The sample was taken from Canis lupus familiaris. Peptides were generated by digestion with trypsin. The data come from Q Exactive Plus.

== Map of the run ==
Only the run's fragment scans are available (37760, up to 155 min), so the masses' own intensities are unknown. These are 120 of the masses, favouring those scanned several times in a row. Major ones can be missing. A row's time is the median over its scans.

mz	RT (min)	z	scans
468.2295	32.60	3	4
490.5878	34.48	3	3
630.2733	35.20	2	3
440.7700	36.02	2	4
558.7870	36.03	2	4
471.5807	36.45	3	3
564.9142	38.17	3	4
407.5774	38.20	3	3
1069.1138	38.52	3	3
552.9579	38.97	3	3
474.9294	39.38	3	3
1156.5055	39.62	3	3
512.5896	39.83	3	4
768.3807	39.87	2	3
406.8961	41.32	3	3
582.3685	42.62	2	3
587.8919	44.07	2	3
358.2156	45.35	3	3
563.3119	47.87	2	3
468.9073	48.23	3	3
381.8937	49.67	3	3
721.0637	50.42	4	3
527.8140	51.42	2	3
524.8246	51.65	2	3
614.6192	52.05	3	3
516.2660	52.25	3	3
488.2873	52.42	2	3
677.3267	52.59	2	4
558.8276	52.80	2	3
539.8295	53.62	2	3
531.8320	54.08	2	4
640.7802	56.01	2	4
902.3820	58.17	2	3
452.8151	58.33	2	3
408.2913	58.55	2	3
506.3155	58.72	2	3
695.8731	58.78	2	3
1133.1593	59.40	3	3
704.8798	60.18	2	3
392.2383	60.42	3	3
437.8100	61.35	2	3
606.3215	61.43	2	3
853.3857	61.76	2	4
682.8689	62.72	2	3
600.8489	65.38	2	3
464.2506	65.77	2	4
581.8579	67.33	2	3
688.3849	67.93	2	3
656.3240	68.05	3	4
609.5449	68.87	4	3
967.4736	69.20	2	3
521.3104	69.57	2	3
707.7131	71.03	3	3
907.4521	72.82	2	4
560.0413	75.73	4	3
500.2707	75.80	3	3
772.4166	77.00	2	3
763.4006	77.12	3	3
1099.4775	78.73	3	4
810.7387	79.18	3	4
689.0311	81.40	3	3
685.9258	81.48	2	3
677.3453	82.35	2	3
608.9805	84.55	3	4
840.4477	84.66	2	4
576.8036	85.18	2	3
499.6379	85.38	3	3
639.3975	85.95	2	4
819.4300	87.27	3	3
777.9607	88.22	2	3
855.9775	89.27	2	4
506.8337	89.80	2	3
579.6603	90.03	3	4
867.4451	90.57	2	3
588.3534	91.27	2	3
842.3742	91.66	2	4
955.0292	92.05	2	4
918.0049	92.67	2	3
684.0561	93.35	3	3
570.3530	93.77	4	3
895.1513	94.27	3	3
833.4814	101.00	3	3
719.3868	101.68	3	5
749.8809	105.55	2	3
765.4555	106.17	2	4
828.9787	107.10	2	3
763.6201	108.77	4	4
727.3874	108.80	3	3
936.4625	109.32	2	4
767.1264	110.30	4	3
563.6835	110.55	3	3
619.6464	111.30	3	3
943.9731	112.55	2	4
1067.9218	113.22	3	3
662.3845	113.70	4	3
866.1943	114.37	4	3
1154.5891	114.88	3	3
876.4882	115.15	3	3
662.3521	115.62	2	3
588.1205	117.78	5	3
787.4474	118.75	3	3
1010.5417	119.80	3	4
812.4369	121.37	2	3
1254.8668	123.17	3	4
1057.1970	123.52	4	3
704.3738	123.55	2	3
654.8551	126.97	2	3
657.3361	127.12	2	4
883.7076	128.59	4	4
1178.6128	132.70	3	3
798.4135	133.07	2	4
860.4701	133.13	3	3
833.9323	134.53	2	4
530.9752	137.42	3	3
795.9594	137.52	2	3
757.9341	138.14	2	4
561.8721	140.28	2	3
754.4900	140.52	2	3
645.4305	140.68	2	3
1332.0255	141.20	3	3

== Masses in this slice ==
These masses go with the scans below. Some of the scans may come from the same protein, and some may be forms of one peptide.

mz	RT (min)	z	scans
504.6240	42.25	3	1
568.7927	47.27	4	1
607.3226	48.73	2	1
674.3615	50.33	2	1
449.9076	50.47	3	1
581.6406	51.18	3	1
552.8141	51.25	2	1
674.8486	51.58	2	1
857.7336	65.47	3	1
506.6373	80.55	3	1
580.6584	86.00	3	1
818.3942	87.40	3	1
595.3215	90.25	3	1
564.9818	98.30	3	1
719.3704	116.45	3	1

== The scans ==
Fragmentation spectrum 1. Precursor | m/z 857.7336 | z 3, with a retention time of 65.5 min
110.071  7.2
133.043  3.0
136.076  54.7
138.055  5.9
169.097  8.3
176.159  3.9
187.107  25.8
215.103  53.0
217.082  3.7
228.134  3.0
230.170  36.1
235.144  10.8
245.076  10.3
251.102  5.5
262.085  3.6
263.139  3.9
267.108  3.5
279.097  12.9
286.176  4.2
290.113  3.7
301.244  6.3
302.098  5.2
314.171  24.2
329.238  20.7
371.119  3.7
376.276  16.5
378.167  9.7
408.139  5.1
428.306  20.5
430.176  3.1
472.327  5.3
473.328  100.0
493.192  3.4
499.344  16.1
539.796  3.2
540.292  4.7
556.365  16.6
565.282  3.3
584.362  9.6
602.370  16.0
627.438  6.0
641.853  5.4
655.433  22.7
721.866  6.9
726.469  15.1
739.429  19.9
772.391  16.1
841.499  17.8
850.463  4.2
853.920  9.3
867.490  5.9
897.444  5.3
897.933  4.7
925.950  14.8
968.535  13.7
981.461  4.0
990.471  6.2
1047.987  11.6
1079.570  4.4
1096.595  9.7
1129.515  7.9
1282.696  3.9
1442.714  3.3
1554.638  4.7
Proposed peptides:
1. VDVYDEGSYTC(cam)SVQTQHEPK(tmt) (near certain, 99%)
From: Limbic system associated membrane protein (LSAMP, A0A8P0SWX5)
Assignments: y2 473.328; imm(Y) 136.076; b2 215.103; intact tag 230.170; a2 187.107; b3 314.171; y4 739.429; y1 376.276; y11 2+ 772.391; y3 602.370; y14 2+ 925.950; y6 968.535; int YD 279.097; y16 2+ 1047.987; int VY-CO 235.144; int DE 245.076; int DVY 378.167; y7 1096.595; y3-H2O 584.362; y12 2+ 853.920; y17 2+ 1129.515; imm(H) 110.071; y10 2+ 721.866; y15 2+ 990.471; y5 867.490; int SY 251.102; y9 2+ 641.853; y13 2+ 897.444; int DEG 302.098; int YDE 408.139; y7-NH3 2+ 540.292; y7-NH3 1079.570; a3 286.176; y5-NH3 850.463; y15-H2O 2+ 981.461; y9 1282.696; int VY 263.139; int DE-CO 217.082; int TC(cam) 262.085; int HE 267.108; int DVYD 493.192; y10 1442.714; y7-H2O 2+ 539.796; int VQ 228.134; imm(C(cam)) 133.043

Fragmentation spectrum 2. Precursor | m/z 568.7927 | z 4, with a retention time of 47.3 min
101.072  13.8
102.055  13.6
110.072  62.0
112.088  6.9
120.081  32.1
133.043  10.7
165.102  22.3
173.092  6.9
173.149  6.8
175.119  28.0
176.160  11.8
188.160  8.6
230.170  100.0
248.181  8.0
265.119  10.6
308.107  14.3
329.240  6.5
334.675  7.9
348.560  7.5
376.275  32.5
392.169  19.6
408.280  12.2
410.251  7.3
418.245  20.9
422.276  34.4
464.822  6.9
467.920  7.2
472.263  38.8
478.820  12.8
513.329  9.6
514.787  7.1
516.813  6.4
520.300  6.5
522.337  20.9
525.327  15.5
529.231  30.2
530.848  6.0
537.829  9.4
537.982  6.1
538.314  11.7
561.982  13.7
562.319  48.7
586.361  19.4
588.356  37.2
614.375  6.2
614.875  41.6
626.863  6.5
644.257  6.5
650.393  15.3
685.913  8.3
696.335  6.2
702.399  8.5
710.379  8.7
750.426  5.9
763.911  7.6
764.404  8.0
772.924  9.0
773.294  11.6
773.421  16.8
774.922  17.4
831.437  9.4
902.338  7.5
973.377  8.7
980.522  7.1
Proposed peptides:
1. (tmt)-K(tmt)AGQLSQGAAEEDHGC(cam)R (near certain, 99%)
From: Mannose receptor C-type 2 (A0A8C0SHF2)
Assignments: intact tag 230.170; imm(H) 110.072; b8 2+ 614.875; b4 2+ 422.276; y4 529.231; y1 175.119; b6 2+ 522.337; y3 392.169; b7 2+ 586.361; b9 2+ 650.393; imm(Q) 101.072; imm(E) 102.055; b5 2+ 478.820; y6 773.294; imm(C(cam)) 133.043; y4 2+ 265.119; b6-H2O 2+ 513.329; y8 973.377; b10 2+ 685.913; y7 902.338; imm(R-NH3) 112.088; y5 644.257; b11 2+ 750.426

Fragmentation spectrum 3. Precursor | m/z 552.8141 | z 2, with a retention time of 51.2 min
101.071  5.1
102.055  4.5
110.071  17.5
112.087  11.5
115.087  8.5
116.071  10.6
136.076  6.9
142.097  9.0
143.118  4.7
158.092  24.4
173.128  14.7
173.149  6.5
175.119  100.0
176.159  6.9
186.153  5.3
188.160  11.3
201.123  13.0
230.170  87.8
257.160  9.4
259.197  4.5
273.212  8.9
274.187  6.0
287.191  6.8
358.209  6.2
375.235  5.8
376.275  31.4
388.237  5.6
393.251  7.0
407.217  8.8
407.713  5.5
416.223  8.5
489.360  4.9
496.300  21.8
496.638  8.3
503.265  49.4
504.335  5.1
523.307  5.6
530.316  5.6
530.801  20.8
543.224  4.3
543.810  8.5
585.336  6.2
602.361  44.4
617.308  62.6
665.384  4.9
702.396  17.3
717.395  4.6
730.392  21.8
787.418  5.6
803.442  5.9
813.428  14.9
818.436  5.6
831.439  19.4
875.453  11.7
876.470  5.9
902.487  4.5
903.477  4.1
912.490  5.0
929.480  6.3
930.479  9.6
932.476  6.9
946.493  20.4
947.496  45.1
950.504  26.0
Proposed peptides:
1. (tmt)-GTDNITVR (near certain, 99%)
From: Limbic system associated membrane protein (LSAMP, A0A8P0SWX5)
Assignments: y1 175.119; intact tag 230.170; b4 617.308; b3 503.265; y5 602.361; y1-NH3 158.092; b5 730.392; b6 831.439; a5 702.396; b6-H2O 813.428; int TV-CO 173.128; int TV 201.123; imm(R-NH3) 112.087; y2-NH3 257.160; precursor-H2O 2+ 543.810; b1 287.191; y3-NH3 358.209; y5-NH3 585.336; y2 274.187; a6 803.442; y3 375.235; y7 818.436; b2 388.237; b7-H2O 912.490; y6 717.395; a1 259.197

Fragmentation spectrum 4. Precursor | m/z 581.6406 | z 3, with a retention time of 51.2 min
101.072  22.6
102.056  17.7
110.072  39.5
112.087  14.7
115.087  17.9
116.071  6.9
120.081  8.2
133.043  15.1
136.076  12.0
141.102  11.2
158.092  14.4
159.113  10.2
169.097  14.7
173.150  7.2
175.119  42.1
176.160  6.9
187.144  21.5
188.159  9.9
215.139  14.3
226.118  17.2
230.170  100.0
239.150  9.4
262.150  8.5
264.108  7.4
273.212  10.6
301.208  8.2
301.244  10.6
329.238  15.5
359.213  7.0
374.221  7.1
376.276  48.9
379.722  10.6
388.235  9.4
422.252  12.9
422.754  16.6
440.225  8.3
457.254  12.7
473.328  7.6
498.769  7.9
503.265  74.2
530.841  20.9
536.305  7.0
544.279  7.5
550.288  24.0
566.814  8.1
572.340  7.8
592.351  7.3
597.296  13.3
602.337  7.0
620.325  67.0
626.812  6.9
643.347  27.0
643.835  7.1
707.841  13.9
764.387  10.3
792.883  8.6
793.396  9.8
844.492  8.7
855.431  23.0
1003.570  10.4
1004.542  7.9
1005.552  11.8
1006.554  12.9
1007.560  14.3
Proposed peptides:
1. (tmt)-GTDVREPDVSPQGR with an M+1 precursor (near certain, 99%)
From: Mannose receptor C-type 2 (A0A8C0SHF2)
Assignments: intact tag 230.170; b3 503.265; y11 2+ 620.325; y1 175.119; y6 643.347; b8 2+ 550.288; y8 855.431; imm(Q) 101.072; imm(E) 102.056; imm(R-NH3) 112.087; y1-NH3 158.092; y4 457.254; b5 2+ 379.722; b2 388.235; y4-NH3 440.225; y5 544.279; b4 602.337

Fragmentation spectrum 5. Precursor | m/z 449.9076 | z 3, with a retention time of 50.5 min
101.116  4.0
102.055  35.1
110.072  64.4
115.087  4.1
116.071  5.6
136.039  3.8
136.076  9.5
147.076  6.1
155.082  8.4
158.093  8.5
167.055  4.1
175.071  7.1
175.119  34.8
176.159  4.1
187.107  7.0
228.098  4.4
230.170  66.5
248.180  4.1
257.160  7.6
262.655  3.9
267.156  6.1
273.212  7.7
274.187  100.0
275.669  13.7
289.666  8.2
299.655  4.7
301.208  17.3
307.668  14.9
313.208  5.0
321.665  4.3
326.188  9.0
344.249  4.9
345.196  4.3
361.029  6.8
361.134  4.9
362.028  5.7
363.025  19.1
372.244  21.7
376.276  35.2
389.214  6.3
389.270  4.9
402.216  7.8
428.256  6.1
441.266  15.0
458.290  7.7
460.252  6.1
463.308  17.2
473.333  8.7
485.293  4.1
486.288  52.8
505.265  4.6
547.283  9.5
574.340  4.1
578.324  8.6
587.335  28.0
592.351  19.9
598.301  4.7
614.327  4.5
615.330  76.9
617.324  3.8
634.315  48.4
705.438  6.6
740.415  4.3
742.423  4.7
Proposed peptides:
1. (tmt)-AANEVSSADVR (near certain, 99%)
From: Limbic system associated membrane protein (LSAMP, A0A8P0SWX5)
Assignments: y2 274.187; b4 615.330; intact tag 230.170; b3 486.288; y6 634.315; imm(E) 102.055; y1 175.119; a4 587.335; b2 372.244; b1 301.208; y5 547.283; y1-NH3 158.093; a3 458.290; a1 273.212; y2-NH3 257.160; int SS 175.071; int VS 187.107; y3 389.214; int SS-CO 147.076; y4 460.252; a2 344.249; int SSAD 361.134; b4-NH3 598.301

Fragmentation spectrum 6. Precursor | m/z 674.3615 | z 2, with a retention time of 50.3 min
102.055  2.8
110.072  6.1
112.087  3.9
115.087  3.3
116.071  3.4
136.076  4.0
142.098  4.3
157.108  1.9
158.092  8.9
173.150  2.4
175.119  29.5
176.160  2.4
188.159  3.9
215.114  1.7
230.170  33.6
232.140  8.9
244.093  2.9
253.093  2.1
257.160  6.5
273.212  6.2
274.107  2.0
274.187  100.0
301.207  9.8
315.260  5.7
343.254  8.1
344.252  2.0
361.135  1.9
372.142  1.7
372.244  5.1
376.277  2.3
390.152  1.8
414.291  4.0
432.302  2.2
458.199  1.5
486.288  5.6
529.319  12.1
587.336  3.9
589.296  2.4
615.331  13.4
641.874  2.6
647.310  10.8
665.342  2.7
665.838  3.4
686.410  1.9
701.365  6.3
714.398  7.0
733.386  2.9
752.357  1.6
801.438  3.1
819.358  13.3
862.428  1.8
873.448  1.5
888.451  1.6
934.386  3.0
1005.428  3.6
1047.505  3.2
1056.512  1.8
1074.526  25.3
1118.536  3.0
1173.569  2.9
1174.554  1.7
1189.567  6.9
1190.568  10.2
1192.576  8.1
Same neutral mass as scan 5, in a different charge state and at about the same time. The peaks in common include scan 5's b1, b2, b3, b4, y1 and y2.
Proposed peptides:
1. (tmt)-AANEVSSADVR (very likely, 90%)
From: Limbic system associated membrane protein (LSAMP, A0A8P0SWX5)
Assignments: y2 274.187; intact tag 230.170; y1 175.119; b9 1074.526; b4 615.331; b1 301.207; y1-NH3 158.092; b5 714.398; y2-NH3 257.160; a1 273.212; b3 486.288; b2 372.244; a4 587.336; imm(R-NH3) 112.087; precursor-NH3 2+ 665.838; y10 1047.505; b6 801.438; y7 733.386; int NE 244.093; imm(E) 102.055; a2 344.252; int SSAD 361.135; y1-H2O 157.108; b9-H2O 1056.512; y8 862.428

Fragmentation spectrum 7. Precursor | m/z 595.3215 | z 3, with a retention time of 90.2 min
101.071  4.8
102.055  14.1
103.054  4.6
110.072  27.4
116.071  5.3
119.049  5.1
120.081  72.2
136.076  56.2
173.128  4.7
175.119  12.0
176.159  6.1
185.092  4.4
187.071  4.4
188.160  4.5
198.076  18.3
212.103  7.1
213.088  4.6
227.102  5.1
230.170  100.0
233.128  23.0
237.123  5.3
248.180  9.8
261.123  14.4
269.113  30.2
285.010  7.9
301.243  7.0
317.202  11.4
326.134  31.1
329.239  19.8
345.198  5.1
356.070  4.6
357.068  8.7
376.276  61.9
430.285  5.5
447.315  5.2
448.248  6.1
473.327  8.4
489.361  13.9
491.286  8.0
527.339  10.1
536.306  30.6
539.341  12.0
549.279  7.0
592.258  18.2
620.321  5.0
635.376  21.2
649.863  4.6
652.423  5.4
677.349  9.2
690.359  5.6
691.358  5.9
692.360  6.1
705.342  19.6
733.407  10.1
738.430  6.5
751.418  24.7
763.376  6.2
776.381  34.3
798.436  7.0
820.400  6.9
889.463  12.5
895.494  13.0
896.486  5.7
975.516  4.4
Proposed peptides:
1. (tmt)-DC(cam)SIALPYVC(cam)K(tmt) (near certain, 99%)
From: Mannose receptor C-type 2 (A0A8C0SHF2)
Assignments: intact tag 230.170; y1 376.276; imm(Y) 136.076; b5 776.381; y2 536.306; y3 635.376; b4 705.342; b3 592.258; y5 895.494; b6 889.463; a1 317.202; a4 677.349; y4 798.436; y5 2+ 448.248; b1 345.198

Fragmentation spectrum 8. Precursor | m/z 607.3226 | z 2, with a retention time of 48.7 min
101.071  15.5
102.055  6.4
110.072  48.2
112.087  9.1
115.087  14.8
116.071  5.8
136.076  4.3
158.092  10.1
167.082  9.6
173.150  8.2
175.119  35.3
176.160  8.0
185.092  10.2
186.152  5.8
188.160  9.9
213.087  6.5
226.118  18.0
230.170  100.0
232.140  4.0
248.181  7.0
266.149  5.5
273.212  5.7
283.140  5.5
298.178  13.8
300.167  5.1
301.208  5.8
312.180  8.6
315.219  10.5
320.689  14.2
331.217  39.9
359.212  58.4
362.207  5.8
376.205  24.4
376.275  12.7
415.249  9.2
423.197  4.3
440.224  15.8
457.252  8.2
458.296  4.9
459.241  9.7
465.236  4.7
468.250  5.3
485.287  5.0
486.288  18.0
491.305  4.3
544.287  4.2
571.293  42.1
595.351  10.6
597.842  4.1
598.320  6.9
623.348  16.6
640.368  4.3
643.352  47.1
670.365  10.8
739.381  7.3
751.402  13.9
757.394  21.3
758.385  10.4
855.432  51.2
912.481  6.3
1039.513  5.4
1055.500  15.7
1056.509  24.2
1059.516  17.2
Proposed peptides:
1. (tmt)-EPDVSPQGR (near certain, 99%)
From: Mannose receptor C-type 2 (A0A8C0SHF2)
Assignments: intact tag 230.170; b1 359.212; y8 855.432; y6 643.352; b3 571.293; a1 331.217; y1 175.119; b5 757.394; y4-NH3 440.224; imm(Q) 101.071; b4 670.365; y7 758.385; y1-NH3 158.092; imm(R-NH3) 112.087; y4 457.252; b5-H2O 739.381; precursor-H2O 2+ 598.320; imm(E) 102.055; int PQG 283.140; y5 544.287; y2 232.140

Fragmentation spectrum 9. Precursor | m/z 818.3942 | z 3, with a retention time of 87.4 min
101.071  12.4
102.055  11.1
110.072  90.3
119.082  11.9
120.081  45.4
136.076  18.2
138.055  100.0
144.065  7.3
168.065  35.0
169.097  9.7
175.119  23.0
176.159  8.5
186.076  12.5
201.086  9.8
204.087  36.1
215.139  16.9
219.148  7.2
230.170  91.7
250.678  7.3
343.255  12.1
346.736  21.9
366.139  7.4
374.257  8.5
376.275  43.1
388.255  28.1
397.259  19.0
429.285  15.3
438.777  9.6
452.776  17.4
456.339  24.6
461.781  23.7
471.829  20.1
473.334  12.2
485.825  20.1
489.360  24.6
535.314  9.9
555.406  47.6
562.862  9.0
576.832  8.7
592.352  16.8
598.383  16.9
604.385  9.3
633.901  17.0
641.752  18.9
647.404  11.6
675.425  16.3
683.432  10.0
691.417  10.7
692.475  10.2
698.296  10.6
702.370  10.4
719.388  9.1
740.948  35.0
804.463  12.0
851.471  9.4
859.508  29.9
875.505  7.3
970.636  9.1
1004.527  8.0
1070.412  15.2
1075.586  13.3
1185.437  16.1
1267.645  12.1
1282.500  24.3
Proposed peptides: unassigned

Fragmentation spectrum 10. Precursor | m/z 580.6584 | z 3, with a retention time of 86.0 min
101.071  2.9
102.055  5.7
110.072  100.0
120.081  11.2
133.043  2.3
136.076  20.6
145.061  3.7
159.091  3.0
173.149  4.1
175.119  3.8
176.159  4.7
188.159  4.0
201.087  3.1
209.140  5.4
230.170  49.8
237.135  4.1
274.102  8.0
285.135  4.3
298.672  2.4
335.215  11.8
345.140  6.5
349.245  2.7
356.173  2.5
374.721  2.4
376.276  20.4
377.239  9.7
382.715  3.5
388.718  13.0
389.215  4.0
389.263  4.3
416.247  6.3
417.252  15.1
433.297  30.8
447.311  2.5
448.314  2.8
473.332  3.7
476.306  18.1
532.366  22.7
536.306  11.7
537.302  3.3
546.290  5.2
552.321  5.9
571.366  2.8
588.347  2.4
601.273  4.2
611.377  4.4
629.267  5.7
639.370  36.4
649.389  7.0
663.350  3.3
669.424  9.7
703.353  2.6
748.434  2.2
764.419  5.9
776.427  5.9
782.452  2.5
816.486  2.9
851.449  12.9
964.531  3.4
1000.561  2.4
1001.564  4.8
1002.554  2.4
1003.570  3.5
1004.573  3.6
Proposed peptides:
1. (tmt)-FVYHLSDLC(cam)K(tmt) (near certain, 99%)
From: Joining chain of multimeric IgA and IgM (JCHAIN, A0A8C0Q3V1)
Assignments: imm(H) 110.072; intact tag 230.170; b3 639.370; imm(Y) 136.076; y1 376.276; b2 476.306; b4 2+ 388.718; y5 851.449; y2 536.306; imm(F) 120.081; b1 377.239; y3 649.389; b4 776.427; y4 764.419; b7 2+ 546.290; a3 611.377; y4 2+ 382.715; y6 964.531; a2 448.314; a1 349.245; imm(C(cam)) 133.043; a4 748.434

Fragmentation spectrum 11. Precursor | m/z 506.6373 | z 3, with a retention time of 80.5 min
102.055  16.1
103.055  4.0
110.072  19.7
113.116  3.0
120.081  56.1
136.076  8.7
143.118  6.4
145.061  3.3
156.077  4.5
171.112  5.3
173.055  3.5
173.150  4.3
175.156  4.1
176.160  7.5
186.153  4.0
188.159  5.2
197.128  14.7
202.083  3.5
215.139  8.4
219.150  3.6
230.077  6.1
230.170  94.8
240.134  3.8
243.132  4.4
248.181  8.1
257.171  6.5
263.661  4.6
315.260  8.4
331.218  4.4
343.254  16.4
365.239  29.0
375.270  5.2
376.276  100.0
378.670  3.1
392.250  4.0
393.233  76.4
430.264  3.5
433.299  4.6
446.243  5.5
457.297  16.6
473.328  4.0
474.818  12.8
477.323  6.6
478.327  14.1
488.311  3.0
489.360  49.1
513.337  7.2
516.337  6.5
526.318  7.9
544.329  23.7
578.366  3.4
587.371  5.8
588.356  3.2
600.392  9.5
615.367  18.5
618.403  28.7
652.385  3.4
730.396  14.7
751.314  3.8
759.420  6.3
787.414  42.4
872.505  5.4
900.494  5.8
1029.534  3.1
Proposed peptides:
1. (tmt)-INSAN(deam)GLEIK(tmt) (near certain, 99%)
From: Limbic system associated membrane protein (LSAMP, A0A8P0SWX5)
Assignments: y1 376.276; intact tag 230.170; y2 489.360; b6 787.414; y3 618.403; b3 544.329; b4 615.367; b2 457.297; b1 343.254; imm(E) 102.055; b5 730.396; y3-H2O 600.392; a1 315.260; b3-H2O 526.318; a3 516.337; a6 759.420; a4 587.371; b7 900.494; a7 872.505; b8 1029.534

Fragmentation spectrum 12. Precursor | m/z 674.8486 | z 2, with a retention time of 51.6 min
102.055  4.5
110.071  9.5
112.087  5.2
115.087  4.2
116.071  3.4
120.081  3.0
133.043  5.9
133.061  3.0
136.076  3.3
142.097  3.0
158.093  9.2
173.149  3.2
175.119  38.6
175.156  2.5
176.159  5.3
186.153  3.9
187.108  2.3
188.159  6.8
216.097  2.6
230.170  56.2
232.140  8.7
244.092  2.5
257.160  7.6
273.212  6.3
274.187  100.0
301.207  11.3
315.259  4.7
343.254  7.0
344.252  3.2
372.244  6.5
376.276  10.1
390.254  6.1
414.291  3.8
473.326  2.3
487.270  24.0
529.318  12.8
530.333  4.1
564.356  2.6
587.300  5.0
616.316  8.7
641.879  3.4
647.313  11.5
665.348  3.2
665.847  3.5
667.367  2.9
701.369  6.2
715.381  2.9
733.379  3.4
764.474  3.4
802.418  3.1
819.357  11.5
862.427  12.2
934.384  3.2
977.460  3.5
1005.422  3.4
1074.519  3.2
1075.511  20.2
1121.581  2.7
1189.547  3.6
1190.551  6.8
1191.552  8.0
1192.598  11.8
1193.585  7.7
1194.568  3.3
Relative to scan 6, the neutral mass is about 0.97 Da heavier. Shared peaks include that scan's b1, b2, y1, y2, y7 and y8. Moved by the same mass: scan 6's b3 to 487.270, b4 to 616.316, b5 to 715.381, b6 to 802.418, b9 to 1075.511.
Proposed peptides:
1. (tmt)-AAN(deam)EVSSADVR (near certain, 99%)
From: Limbic system associated membrane protein (LSAMP, A0A8P0SWX5)
Assignments: y2 274.187; intact tag 230.170; y1 175.119; b3 487.270; b9 1075.511; y8 862.427; b1 301.207; y1-NH3 158.093; b4 616.316; y2-NH3 257.160; b2 372.244; a1 273.212; imm(R-NH3) 112.087; imm(E) 102.055; precursor-H2O 2+ 665.847; y9 977.460; y7 733.379; a2 344.252; b6 802.418; b5 715.381; int VS 187.108

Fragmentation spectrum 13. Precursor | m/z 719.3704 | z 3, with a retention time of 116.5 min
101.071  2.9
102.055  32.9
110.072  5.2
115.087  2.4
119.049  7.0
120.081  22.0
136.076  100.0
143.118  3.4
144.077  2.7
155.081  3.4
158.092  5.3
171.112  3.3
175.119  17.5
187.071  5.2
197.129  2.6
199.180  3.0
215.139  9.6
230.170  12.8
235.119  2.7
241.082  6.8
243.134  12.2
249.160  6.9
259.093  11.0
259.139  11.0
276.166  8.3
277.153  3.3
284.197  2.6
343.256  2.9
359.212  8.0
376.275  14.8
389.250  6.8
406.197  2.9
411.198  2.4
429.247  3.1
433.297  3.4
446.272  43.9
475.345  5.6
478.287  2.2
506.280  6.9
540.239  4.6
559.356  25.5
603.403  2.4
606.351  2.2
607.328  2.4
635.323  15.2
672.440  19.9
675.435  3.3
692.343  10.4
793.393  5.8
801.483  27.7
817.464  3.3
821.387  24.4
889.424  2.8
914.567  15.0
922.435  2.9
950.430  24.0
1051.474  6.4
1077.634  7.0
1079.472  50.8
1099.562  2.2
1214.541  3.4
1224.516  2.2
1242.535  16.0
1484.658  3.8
Proposed peptides:
1. (tmt)-EFEGEEEYLEILGITR (near certain, 99%)
From: Limbic system associated membrane protein (LSAMP, A0A8P0SWX5)
Assignments: imm(Y) 136.076; b7 1079.472; y4 446.272; imm(E) 102.055; y7 801.483; y5 559.356; b5 821.387; b6 950.430; imm(F) 120.081; y6 672.440; y1 175.119; b8 1242.535; b3 635.323; y8 914.567; intact tag 230.170; int LE 243.134; int EE 259.093; y2-NH3 259.139; b4 692.343; int IT 215.139; y2 276.166; b1 359.212; y9 1077.634; int YL-CO 249.160; b2 506.280; int EE-H2O 241.082; y3 389.250; a7 1051.474; a5 793.393; y1-NH3 158.092; int EG 187.071; b10 1484.658; a8 1214.541; int LG-CO 143.118; int YL 277.153; int LG 171.112; y4-NH3 429.247; a6 922.435; int EYL 406.197; int ILG 284.197; int IT-H2O 197.129; a3 607.328; b8-H2O 1224.516; a2 478.287

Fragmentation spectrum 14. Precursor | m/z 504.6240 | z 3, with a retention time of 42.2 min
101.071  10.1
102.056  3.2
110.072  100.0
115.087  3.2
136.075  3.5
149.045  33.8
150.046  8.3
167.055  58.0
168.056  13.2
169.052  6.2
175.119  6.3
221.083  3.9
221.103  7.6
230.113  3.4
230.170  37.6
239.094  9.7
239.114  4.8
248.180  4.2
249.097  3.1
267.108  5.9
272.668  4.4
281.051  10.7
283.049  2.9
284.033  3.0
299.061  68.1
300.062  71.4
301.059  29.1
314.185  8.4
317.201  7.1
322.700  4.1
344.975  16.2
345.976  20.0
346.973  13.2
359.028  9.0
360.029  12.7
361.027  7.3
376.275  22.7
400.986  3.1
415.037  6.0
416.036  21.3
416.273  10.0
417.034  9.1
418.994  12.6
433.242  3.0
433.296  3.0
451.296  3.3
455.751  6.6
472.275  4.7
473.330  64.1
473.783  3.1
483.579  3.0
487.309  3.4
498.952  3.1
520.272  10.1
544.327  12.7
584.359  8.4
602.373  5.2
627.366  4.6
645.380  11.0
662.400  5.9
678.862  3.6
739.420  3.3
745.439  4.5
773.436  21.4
Against scan 1, the neutral mass is about 1059.33 Da lighter. Shared peaks include scan 1's y1, y2, y3 and y4.
Proposed peptides:
1. (tmt)-SVQTQHEPK(tmt) (near certain, 99%)
From: Limbic system associated membrane protein (LSAMP, A0A8P0SWX5)
Assignments: imm(H) 110.072; y2 473.330; intact tag 230.170; y1 376.275; b5 773.436; b3 544.327; b4 645.380; imm(Q) 101.071; b7 2+ 520.272; b2 416.273; y3-H2O 584.359; b1 317.201; b6 2+ 455.751; y3 602.373; b4-H2O 627.366; a5 745.439; y4 739.420; imm(E) 102.056; precursor-NH3 3+ 498.952

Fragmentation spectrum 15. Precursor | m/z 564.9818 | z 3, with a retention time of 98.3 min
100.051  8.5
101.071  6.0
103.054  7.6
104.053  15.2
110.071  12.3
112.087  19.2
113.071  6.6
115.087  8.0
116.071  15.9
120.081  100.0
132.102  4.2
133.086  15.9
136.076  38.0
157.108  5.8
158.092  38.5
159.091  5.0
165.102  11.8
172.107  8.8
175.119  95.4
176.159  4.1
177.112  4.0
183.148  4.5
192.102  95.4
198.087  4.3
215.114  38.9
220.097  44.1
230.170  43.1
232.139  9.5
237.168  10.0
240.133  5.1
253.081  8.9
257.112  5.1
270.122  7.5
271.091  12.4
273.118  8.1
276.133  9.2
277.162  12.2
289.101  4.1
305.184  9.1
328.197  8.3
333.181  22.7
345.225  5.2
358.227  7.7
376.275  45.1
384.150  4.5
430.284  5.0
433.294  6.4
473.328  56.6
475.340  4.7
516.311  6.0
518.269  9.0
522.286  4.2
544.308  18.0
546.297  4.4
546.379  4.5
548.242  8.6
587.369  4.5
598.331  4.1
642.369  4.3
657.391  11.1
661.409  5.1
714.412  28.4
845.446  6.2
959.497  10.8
Proposed peptides:
1. (tmt)-GAWLGMNFNPK(tmt) (near certain, 99%)
From: Mannose receptor C-type 2 (A0A8C0SHF2)
Assignments: imm(F) 120.081; y2 473.328; y1 376.275; intact tag 230.170; b5 714.412; b3 544.308; imm(M) 104.053; b4 657.391; b7 959.497; y2 2+ 237.168; b2 358.227; b6 845.446; a3 516.311; imm(W) 159.091; y3 587.369

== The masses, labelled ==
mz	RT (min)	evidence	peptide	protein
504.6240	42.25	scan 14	(tmt)-SVQTQHEPK(tmt)	LSAMP
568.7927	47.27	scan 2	(tmt)-K(tmt)AGQLSQGAAEEDHGC(cam)R	Mannose receptor C-type 2 (A0A8C0SHF2)
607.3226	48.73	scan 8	(tmt)-EPDVSPQGR	Mannose receptor C-type 2 (A0A8C0SHF2)
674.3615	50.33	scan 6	(tmt)-AANEVSSADVR	LSAMP
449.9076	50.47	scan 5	(tmt)-AANEVSSADVR	LSAMP
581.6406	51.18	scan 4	(tmt)-GTDVREPDVSPQGR with an M+1 precursor	Mannose receptor C-type 2 (A0A8C0SHF2)
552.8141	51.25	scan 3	(tmt)-GTDNITVR	LSAMP
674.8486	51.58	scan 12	(tmt)-AAN(deam)EVSSADVR	LSAMP
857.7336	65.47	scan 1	VDVYDEGSYTC(cam)SVQTQHEPK(tmt)	LSAMP
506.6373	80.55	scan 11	(tmt)-INSAN(deam)GLEIK(tmt)	LSAMP
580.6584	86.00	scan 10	(tmt)-FVYHLSDLC(cam)K(tmt)	JCHAIN
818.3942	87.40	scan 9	no label	-
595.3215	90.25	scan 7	(tmt)-DC(cam)SIALPYVC(cam)K(tmt)	Mannose receptor C-type 2 (A0A8C0SHF2)
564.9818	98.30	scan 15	(tmt)-GAWLGMNFNPK(tmt)	Mannose receptor C-type 2 (A0A8C0SHF2)
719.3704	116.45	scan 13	(tmt)-EFEGEEEYLEILGITR	LSAMP

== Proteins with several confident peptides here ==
- Scans 1, 3, 5, 6, 11, 12, 13 and 14: 6 peptides of Limbic system associated membrane protein (LSAMP, A0A8P0SWX5). These scans cover residues 37-44, 101-120, 174-189, 199-209 and 258-267 of its 338 residues.
- Scans 2, 4, 7, 8 and 15: 5 peptides of Mannose receptor C-type 2 (A0A8C0SHF2). These scans cover residues 260-270, 416-432, 723-736 and 1237-1247 of its 1427 residues.